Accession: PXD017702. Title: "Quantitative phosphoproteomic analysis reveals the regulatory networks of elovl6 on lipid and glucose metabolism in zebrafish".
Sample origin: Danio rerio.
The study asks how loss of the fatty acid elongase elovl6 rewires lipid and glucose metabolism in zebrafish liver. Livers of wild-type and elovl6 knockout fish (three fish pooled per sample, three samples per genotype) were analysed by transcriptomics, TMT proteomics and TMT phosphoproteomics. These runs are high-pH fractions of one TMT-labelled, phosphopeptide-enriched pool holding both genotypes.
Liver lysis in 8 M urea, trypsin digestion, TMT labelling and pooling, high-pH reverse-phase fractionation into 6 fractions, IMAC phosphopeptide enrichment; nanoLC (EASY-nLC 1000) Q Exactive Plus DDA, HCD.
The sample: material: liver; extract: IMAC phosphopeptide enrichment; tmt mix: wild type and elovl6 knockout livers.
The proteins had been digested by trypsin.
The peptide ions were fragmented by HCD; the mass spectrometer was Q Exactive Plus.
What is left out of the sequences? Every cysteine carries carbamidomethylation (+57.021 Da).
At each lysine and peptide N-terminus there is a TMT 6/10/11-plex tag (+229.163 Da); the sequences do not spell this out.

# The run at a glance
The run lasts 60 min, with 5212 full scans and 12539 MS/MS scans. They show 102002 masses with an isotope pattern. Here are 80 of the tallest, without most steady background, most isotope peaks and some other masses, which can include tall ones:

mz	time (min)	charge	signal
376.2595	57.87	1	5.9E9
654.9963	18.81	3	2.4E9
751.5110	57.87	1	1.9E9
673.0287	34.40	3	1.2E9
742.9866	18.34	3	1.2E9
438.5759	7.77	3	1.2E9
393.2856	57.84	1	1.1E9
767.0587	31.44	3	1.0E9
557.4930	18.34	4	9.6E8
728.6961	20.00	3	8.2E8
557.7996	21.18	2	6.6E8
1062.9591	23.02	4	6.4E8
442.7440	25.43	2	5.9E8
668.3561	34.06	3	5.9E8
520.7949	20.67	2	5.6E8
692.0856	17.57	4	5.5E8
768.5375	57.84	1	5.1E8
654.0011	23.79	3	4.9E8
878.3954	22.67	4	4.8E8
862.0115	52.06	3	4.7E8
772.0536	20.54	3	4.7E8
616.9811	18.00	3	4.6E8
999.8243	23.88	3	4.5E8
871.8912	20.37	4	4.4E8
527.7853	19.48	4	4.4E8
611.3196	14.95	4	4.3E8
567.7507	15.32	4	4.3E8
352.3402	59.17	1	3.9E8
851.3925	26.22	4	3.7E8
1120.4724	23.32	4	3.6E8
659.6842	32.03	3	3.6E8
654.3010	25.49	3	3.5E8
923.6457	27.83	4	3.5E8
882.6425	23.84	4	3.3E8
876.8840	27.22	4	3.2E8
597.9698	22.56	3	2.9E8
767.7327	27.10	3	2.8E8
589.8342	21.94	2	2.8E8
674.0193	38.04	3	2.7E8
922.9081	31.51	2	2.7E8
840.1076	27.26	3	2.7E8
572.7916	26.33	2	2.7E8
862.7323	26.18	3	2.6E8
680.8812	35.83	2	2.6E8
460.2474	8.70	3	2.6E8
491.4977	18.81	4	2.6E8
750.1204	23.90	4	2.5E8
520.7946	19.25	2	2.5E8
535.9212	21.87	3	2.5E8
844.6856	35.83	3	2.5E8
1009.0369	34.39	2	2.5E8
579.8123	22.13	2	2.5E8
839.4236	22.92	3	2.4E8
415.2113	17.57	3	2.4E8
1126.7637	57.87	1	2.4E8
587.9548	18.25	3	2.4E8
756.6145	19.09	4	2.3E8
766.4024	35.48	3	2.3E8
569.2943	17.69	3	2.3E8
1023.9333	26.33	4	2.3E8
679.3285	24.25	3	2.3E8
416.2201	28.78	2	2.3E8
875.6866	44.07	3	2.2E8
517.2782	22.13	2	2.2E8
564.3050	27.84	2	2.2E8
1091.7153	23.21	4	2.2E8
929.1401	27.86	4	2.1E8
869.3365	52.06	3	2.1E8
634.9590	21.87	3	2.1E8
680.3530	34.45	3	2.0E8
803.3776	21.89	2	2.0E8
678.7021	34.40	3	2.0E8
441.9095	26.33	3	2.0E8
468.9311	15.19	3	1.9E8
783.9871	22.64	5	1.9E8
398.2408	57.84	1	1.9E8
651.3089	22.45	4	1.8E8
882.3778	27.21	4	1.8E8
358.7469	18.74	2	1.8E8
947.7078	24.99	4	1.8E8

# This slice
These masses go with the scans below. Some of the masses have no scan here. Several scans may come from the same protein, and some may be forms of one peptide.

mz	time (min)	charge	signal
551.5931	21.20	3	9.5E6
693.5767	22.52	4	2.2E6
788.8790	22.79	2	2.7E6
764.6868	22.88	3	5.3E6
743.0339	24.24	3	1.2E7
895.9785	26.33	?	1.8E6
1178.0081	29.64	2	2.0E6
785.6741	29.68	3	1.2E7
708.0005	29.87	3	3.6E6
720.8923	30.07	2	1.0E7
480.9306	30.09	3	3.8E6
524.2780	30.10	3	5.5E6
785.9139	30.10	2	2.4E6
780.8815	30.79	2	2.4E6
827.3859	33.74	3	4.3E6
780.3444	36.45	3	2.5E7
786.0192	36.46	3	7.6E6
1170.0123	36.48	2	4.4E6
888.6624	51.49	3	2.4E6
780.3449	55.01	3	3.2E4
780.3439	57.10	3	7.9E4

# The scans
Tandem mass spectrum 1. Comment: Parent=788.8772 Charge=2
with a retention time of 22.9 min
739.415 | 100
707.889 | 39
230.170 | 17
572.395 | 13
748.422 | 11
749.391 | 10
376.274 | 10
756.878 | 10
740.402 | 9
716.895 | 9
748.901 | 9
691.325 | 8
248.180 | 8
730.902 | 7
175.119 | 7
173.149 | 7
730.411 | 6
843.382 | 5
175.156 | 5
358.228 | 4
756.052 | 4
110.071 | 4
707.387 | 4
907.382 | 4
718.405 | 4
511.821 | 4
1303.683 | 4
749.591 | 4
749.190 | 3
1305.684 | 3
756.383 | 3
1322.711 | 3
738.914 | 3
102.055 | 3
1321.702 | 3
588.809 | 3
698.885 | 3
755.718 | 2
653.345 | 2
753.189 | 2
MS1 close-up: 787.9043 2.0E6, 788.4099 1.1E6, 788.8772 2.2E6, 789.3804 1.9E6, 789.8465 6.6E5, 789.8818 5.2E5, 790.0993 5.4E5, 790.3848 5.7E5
Best candidate: QSMDM[Oxidation]S[Phospho]PVK [0.85]
Matched peaks: {"intact tag": 230.17, "b1": 358.23, "y1": 376.27, "y3": 572.40, "b4": 691.33, "p-CH4SO++": 756.88, "b6-H3PO4": 907.38}

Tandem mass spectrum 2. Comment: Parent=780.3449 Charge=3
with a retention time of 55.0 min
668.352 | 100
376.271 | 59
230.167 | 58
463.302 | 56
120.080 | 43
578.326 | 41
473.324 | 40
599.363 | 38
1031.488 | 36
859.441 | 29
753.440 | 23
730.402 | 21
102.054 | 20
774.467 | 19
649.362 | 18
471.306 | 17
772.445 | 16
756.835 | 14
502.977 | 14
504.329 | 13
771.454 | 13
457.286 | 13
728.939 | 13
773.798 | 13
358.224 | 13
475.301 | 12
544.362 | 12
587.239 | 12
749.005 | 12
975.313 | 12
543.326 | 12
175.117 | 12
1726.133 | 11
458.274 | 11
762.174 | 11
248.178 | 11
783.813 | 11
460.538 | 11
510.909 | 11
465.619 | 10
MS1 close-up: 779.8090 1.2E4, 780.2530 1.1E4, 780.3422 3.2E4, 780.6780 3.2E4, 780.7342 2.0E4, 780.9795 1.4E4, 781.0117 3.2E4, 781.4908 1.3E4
Best candidate: QLQMEGDFS[Phospho]DDDADSK [0.99]
Matched peaks: {"immonium E": 102.05, "immonium F": 120.08, "intact tag": 230.17, "b1": 358.22, "y1": 376.27, "y2": 463.30, "b2": 471.31, "y3": 578.33, "b3": 599.36, "y4": 649.36, "b4": 730.40, "b5": 859.44, "b7": 1031.49}

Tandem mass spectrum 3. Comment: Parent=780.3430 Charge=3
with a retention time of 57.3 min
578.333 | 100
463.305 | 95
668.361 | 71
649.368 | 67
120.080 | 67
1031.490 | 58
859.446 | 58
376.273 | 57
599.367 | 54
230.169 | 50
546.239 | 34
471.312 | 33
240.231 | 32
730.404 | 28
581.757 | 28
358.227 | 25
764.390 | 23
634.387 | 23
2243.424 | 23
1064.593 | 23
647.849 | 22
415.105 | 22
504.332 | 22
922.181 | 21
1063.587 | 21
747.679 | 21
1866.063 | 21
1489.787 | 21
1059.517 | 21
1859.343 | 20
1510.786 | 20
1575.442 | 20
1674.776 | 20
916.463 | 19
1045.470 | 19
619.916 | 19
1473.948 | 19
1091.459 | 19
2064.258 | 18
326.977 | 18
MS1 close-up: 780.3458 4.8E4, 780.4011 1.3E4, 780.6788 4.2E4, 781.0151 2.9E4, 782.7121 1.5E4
The same precursor as scan 2, but 2 min later. Shared peaks include scan 2's b3, b4, b5, b7, y1, y2, y3 and y4.
Best candidate: QLQMEGDFS[Phospho]DDDADSK [0.99]
Matched peaks: {"immonium F": 120.08, "intact tag": 230.17, "b1": 358.23, "y1": 376.27, "y2": 463.31, "b2": 471.31, "y3": 578.33, "b3": 599.37, "y4": 649.37, "b4": 730.40, "p-H3PO4+++": 747.68, "y5": 764.39, "b5": 859.45, "b6": 916.46, "b7": 1031.49}

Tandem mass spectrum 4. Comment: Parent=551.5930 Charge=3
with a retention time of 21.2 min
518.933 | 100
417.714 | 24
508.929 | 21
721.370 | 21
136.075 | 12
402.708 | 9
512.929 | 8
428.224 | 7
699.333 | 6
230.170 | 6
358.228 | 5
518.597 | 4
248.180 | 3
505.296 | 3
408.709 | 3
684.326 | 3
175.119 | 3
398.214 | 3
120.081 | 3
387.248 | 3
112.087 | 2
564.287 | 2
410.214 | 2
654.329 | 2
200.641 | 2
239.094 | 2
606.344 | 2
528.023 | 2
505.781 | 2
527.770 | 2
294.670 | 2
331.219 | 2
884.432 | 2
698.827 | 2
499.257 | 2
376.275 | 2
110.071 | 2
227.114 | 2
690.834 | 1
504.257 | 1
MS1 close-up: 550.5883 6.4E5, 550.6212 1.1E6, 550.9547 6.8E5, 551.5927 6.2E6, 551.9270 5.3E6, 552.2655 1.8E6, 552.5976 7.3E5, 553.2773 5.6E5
Best candidate: QFTDYSRPSS[Phospho]R [0.50]; else QFTDYSRPS[Phospho]SR [0.45]
Matched peaks, assuming the first: {"immonium R-NH3": 112.09, "immonium F": 120.08, "immonium Y": 136.08, "y1": 175.12, "intact tag": 230.17, "b1": 358.23, "y7-H3PO4++": 417.71, "y4-H3PO4": 428.22, "internal YSRP": 504.26, "b2": 505.30, "p-H3PO4+++": 518.93, "b7++": 564.29, "b3": 606.34, "b10-H3PO4++": 690.83, "b4": 721.37, "b5": 884.43}

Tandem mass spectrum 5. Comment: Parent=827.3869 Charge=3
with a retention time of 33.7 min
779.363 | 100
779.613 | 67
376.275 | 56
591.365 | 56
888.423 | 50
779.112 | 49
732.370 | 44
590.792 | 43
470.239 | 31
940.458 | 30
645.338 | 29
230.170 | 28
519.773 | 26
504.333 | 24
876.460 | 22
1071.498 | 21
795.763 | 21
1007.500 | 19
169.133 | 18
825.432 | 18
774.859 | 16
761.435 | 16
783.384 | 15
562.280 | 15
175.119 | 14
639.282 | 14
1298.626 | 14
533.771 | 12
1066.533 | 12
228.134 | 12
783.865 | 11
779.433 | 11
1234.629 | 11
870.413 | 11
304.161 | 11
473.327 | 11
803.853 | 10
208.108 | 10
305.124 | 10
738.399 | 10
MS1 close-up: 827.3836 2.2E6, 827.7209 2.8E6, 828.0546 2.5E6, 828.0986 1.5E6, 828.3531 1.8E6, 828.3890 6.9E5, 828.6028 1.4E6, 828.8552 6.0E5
Best candidate: EATNSSS[Phospho]PVGGLMDSM[Oxidation]SQK [0.75]; else EATNSS[Phospho]SPVGGLMDSM[Oxidation]SQK [0.25]
Matched peaks, assuming the first: {"internal GGL": 228.13, "intact tag": 230.17, "y1": 376.28, "y2": 504.33, "y3": 591.37, "b4": 645.34, "b5": 732.37, "y4": 738.40, "y5-CH4SO": 761.44, "y5": 825.43, "y6-CH4SO": 876.46, "b7-H3PO4": 888.42, "y6": 940.46, "y7-CH4SO": 1007.50, "y7": 1071.50, "y10-CH4SO": 1234.63, "y10": 1298.63}

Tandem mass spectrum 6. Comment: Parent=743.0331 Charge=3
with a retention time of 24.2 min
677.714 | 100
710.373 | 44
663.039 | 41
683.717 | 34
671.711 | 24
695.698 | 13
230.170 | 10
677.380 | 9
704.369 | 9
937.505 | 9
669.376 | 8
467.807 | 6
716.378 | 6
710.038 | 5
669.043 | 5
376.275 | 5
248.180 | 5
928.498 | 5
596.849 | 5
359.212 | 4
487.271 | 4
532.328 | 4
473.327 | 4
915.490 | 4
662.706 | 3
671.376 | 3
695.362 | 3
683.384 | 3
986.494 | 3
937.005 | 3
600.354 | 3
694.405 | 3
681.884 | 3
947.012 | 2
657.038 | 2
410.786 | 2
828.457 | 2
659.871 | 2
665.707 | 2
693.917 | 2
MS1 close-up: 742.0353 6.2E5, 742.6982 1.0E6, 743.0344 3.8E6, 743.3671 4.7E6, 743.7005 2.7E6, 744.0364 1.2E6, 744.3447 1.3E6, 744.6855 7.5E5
Best candidate: EQLS[Phospho]TS[Phospho]EENSKK [0.75]; else EQLS[Phospho]T[Phospho]SEENSKK [0.25]
Matched peaks, assuming the first: {"intact tag": 230.17, "b1": 359.21, "y1": 376.28, "y3++": 410.79, "y4++": 467.81, "b2": 487.27, "y5++": 532.33, "y6++": 596.85, "b3": 600.35, "b4-H3PO4": 669.38, "y8-H3PO4++": 681.88, "p-H3PO4+++": 710.37}

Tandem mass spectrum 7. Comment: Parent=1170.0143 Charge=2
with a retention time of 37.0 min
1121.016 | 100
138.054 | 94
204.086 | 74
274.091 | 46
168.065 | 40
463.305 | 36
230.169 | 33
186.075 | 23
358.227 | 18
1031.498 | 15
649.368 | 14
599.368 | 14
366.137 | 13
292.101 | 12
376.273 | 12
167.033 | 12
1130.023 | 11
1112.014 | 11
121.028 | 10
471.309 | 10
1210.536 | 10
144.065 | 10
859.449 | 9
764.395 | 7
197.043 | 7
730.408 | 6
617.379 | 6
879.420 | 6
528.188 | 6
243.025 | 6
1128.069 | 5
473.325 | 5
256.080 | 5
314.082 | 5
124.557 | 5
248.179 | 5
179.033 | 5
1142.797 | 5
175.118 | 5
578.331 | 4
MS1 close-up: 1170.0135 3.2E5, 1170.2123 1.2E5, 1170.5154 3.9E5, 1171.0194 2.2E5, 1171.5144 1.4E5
Same neutral mass as scan 2, in a different charge state, but 18 min earlier. The peaks in common include that scan's b3, b4, b5, b7, y1, y2, y3 and y4.
Best candidate: QLQMEGDFS[Phospho]DDDADSK [0.99]
Matched peaks: {"intact tag": 230.17, "b1": 358.23, "y1": 376.27, "y2": 463.31, "b2": 471.31, "y3": 578.33, "b3": 599.37, "y4": 649.37, "b4": 730.41, "y5": 764.40, "b5": 859.45, "y6": 879.42, "b7": 1031.50, "p-H3PO4++": 1121.02, "y9-H3PO4": 1210.54}

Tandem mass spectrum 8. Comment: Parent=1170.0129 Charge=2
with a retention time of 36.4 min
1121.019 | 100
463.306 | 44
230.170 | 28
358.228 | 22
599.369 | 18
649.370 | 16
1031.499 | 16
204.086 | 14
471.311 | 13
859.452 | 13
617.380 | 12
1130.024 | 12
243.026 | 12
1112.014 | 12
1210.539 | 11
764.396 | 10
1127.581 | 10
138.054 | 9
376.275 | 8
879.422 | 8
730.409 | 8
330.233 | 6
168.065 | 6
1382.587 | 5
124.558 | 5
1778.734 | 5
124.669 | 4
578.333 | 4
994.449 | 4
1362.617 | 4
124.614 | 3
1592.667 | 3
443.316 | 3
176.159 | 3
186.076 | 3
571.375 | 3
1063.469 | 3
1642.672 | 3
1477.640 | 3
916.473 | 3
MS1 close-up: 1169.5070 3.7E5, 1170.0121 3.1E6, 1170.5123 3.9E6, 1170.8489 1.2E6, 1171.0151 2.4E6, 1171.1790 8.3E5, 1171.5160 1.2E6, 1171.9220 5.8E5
The same neutral mass as scan 2, at another charge, but 19 min earlier. Recurring here: scan 2's b3, b4, b5, b7, y1, y2, y3 and y4.
Best candidate: QLQMEGDFS[Phospho]DDDADSK [0.99]
Matched peaks: {"intact tag": 230.17, "a1": 330.23, "b1": 358.23, "y1": 376.28, "a2": 443.32, "y2": 463.31, "b2": 471.31, "a3": 571.38, "y3": 578.33, "b3": 599.37, "y4": 649.37, "b4": 730.41, "y5": 764.40, "b5": 859.45, "y6": 879.42, "b6": 916.47, "y7": 994.45, "b7": 1031.50, "y8-H3PO4": 1063.47, "p-H3PO4++": 1121.02, "y9-H3PO4": 1210.54, "b10-H3PO4": 1362.62, "y11-H3PO4": 1382.59, "b11-H3PO4": 1477.64, "b12-H3PO4": 1592.67, "y13-H3PO4": 1642.67, "b14-H3PO4": 1778.73}

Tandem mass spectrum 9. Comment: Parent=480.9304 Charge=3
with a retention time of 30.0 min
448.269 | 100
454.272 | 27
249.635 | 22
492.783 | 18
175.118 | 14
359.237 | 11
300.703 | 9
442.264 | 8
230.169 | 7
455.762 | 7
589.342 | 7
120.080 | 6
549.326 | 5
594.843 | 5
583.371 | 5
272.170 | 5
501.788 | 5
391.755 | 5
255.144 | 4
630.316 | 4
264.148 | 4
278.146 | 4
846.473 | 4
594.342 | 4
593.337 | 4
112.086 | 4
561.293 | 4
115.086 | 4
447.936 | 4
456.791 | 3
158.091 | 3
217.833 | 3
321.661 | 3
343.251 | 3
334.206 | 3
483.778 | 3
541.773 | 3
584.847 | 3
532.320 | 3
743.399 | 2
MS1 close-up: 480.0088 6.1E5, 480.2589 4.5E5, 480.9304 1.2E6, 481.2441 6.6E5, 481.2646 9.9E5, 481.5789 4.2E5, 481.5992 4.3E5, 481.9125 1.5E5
Best candidate: LTRLS[Phospho]SDLAR [0.98]
Matched peaks: {"immonium R-NH3": 112.09, "y1-NH3": 158.09, "y1": 175.12, "intact tag": 230.17, "b3++": 300.70, "b1": 343.25, "y3": 359.24, "b5-H3PO4++": 391.76, "p-H3PO4+++": 448.27, "b7-H3PO4++": 492.78, "b7++": 541.77, "b8-H3PO4++": 549.33, "y5": 561.29, "b3-NH3": 583.37, "b9-H3PO4++": 584.85, "y6-H3PO4": 630.32, "y7-H3PO4": 743.40}

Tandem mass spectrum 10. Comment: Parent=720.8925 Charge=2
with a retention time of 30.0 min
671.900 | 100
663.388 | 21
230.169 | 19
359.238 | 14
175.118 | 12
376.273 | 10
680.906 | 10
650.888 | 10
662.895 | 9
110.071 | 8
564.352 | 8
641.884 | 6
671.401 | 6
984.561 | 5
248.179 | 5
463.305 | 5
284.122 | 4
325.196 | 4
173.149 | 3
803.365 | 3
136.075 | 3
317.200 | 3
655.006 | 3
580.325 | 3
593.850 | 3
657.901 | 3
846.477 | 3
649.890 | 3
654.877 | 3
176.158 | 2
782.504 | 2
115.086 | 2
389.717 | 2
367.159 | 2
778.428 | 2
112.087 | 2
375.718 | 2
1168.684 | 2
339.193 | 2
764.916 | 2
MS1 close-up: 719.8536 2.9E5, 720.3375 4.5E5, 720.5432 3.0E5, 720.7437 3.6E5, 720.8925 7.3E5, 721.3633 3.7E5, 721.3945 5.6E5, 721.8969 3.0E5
Best candidate: LTRLS[Phospho]SDLAR [0.45]; else LTRLSS[Phospho]DLAR [0.20]; else LT[Phospho]RLSSDLAR [0.20]
Matched peaks, assuming the first: {"immonium R-NH3": 112.09, "y1": 175.12, "intact tag": 230.17, "y3": 359.24, "p-H3PO4++": 671.90, "b5-H3PO4": 782.50, "b7-H3PO4": 984.56, "b9-H3PO4": 1168.68}

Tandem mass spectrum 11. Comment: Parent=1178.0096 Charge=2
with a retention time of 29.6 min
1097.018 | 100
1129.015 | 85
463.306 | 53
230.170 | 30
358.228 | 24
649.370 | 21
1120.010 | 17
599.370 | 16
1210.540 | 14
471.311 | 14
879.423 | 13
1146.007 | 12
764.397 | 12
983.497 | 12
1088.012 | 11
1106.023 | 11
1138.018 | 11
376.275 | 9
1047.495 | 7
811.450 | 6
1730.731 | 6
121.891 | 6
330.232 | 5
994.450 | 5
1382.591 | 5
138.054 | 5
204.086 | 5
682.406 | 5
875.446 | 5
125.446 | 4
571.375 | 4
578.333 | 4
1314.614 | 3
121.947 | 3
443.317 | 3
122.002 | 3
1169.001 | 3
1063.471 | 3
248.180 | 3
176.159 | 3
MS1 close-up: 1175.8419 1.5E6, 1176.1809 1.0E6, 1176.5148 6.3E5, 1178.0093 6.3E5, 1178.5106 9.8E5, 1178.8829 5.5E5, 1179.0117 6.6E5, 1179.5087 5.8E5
Relative to scan 7, this peptide measures about 15.99 Da heavier. Recurring here: that scan's b2, b3, y1, y2, y3, y4, y5 and y6. Moved by the same mass: scan 7's b5 to 875.45, b7 to 1047.50.
Best candidate: QLQM[Oxidation]EGDFS[Phospho]DDDADSK [0.99]
Matched peaks: {"intact tag": 230.17, "a1": 330.23, "b1": 358.23, "y1": 376.28, "a2": 443.32, "y2": 463.31, "b2": 471.31, "a3": 571.38, "y3": 578.33, "b3": 599.37, "y4": 649.37, "b4-CH4SO": 682.41, "y5": 764.40, "b5-CH4SO": 811.45, "b5": 875.45, "y6": 879.42, "b7-CH4SO": 983.50, "y7": 994.45, "b7": 1047.50, "y8-H3PO4": 1063.47, "p-H3PO4++": 1129.02, "p-CH4SO++": 1146.01, "p-H2O++": 1169.00, "y9-H3PO4": 1210.54, "y11-H3PO4": 1382.59}

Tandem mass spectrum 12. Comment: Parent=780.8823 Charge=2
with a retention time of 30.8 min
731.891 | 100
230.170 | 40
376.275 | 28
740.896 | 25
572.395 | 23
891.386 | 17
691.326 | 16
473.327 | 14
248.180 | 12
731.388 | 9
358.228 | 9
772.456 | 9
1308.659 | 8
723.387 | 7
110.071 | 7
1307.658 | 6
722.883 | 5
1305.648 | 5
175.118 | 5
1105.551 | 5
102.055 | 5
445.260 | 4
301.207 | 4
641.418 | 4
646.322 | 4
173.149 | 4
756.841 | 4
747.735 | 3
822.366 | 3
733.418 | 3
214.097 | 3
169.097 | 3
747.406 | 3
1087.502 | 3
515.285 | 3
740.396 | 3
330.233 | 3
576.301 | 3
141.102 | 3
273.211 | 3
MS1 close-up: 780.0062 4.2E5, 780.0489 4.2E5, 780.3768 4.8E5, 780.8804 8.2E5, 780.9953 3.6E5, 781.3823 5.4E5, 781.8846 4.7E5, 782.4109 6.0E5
Relative to scan 1, this peptide measures about 15.99 Da lighter. Shared peaks include scan 1's b1, b4, y1 and y3.
Best candidate: QSMDMS[Phospho]PVK [0.99]
Matched peaks: {"intact tag": 230.17, "a1": 330.23, "b1": 358.23, "y1": 376.28, "b2": 445.26, "y3": 572.40, "b3": 576.30, "y4-H3PO4": 641.42, "b4": 691.33, "p-H3PO4++": 731.89, "y5-H3PO4": 772.46, "b5": 822.37, "b6-H3PO4": 891.39, "b8-H3PO4": 1087.50, "y8-H3PO4": 1105.55}

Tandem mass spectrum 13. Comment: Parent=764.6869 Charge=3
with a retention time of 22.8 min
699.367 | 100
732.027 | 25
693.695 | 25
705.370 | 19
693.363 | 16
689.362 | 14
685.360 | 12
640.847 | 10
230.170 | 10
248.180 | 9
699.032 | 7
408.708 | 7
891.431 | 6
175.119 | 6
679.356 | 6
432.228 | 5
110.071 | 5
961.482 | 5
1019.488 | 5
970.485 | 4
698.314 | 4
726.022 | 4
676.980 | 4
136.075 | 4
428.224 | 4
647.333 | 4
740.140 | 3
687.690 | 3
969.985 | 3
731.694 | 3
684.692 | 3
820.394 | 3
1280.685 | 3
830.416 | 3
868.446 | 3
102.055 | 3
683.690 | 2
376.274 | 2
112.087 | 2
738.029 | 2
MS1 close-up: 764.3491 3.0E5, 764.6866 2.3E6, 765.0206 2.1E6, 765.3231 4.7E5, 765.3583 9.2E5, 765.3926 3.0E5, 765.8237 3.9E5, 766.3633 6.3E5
Best candidate: SDKQFTDYS[Phospho]RPSS[Phospho]R [0.25]; else SDKQFTDYS[Phospho]RPS[Phospho]SR [0.25]; else SDKQFTDY[Phospho]SRPSS[Phospho]R [0.15]; else SDKQFTDY[Phospho]SRPS[Phospho]SR [0.15]
Matched peaks, assuming the first: {"immonium R-NH3": 112.09, "immonium Y": 136.08, "y1": 175.12, "intact tag": 230.17, "y4-H3PO4": 428.22, "b2": 432.23, "b7++": 640.85, "p-H3PO4+++": 732.03, "b7": 1280.69}

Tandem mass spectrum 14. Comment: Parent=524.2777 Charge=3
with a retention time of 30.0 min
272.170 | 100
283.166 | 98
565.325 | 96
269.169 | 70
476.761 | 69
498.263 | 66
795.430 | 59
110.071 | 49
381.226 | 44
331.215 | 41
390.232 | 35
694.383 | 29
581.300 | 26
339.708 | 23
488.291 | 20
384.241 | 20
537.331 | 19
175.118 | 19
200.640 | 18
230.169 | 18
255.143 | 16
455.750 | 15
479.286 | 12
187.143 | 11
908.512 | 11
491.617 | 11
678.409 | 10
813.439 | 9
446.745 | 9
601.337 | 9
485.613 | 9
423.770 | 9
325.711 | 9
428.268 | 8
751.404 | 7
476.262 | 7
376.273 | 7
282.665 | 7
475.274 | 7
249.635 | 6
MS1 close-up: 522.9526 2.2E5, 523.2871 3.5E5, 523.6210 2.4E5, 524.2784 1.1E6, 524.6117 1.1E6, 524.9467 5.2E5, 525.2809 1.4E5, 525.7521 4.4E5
Best candidate: TPHITLT[Phospho]PEPR [0.99]
Matched peaks: {"immonium H": 110.07, "y1": 175.12, "intact tag": 230.17, "y4++": 249.64, "y2-NH3": 255.14, "y2": 272.17, "b3++": 283.17, "b1": 331.22, "b4++": 339.71, "b5-H2O++": 381.23, "b5++": 390.23, "b2": 428.27, "b7-H3PO4++": 488.29, "p-H3PO4+++": 491.62, "y4": 498.26, "a3": 537.33, "b3": 565.33, "y5-H3PO4": 581.30, "b9-H3PO4++": 601.34, "b4": 678.41, "y6-H3PO4": 694.38, "y7-H3PO4": 795.43, "y8-H3PO4": 908.51}

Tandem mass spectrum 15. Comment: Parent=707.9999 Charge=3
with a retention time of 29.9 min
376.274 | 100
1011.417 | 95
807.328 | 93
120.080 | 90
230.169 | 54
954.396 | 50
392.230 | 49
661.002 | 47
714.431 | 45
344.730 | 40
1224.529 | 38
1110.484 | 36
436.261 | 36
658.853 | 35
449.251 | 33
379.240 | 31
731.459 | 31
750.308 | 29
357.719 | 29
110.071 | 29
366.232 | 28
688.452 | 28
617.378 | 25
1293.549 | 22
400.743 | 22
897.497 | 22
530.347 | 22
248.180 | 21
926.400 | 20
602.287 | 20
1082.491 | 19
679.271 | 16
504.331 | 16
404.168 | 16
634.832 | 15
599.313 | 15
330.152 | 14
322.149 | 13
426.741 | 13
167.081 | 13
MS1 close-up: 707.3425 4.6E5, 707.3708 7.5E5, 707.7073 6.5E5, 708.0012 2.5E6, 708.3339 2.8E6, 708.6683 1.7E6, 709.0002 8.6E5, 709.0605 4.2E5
Best candidate: unknown

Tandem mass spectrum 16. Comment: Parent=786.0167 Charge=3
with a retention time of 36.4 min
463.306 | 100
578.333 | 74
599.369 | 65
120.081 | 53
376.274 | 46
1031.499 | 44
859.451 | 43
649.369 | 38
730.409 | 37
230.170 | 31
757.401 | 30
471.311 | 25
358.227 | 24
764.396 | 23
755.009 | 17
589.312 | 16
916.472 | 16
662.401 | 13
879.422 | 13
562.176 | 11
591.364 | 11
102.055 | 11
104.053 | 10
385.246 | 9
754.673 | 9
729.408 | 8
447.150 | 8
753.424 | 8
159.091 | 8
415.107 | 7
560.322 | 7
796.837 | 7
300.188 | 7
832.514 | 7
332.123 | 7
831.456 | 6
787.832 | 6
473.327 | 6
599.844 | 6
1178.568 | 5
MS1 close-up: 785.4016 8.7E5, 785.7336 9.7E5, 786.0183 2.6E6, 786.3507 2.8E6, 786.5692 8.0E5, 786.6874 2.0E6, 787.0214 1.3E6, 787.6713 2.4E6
Best candidate: QLQM[Oxidation]EGDFS[Phospho]DDDADSK at M+1 [0.99]
Matched peaks: {"immonium E": 102.06, "immonium M": 104.05, "immonium F": 120.08, "intact tag": 230.17, "b1": 358.23, "y1": 376.27, "y2": 463.31, "b2": 471.31, "y3-H2O": 560.32, "y3": 578.33, "b3": 599.37, "y4": 649.37, "y5": 764.40, "y6": 879.42}

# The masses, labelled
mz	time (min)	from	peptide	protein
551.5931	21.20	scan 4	QFTDYSRPSS[Phospho]R (site uncertain)	lrrfip2
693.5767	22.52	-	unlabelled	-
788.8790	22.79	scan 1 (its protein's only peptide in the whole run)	QSMDM[Oxidation]S[Phospho]PVK	dhx8 (rests on one peptide)
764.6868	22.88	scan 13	SDKQFTDYS[Phospho]RPSS[Phospho]R (only a guess)	lrrfip2, if the peptide is right
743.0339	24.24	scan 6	EQLS[Phospho]TS[Phospho]EENSKK (site uncertain)	CSN1S2 of Bos taurus, a contaminant
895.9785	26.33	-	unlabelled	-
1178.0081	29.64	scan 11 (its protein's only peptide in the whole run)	QLQM[Oxidation]EGDFS[Phospho]DDDADSK	myh10 (rests on one peptide)
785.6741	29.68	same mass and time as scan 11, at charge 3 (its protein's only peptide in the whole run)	QLQM[Oxidation]EGDFS[Phospho]DDDADSK	myh10 (rests on one peptide)
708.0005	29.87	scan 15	unlabelled	-
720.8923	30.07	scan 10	LTRLS[Phospho]SDLAR (site uncertain)	rbbp6
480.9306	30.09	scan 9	LTRLS[Phospho]SDLAR	rbbp6
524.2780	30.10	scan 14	TPHITLT[Phospho]PEPR	rbbp6
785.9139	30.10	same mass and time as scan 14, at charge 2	TPHITLT[Phospho]PEPR	rbbp6
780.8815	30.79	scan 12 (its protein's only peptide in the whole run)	QSMDMS[Phospho]PVK	dhx8 (rests on one peptide)
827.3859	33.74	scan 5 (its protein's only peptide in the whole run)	EATNSSS[Phospho]PVGGLMDSM[Oxidation]SQK (site uncertain)	stat5a (rests on one peptide)
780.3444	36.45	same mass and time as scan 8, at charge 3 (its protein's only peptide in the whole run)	QLQMEGDFS[Phospho]DDDADSK	myh10 (rests on one peptide)
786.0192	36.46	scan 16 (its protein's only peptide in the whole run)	QLQM[Oxidation]EGDFS[Phospho]DDDADSK at M+1	myh10 (rests on one peptide)
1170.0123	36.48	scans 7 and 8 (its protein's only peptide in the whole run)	QLQMEGDFS[Phospho]DDDADSK	myh10 (rests on one peptide)
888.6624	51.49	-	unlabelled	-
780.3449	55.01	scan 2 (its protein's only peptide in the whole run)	QLQMEGDFS[Phospho]DDDADSK	myh10 (rests on one peptide)
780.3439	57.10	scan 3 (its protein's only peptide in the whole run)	QLQMEGDFS[Phospho]DDDADSK	myh10 (rests on one peptide)

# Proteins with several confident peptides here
- Scans 9, 10 and 14: 2 peptides of E3 ubiquitin-protein ligase RBBP6 isoform 1 (rbbp6, E7EXE9). These scans cover residues 1591-1601 and 1621-1630 of its 1766 residues.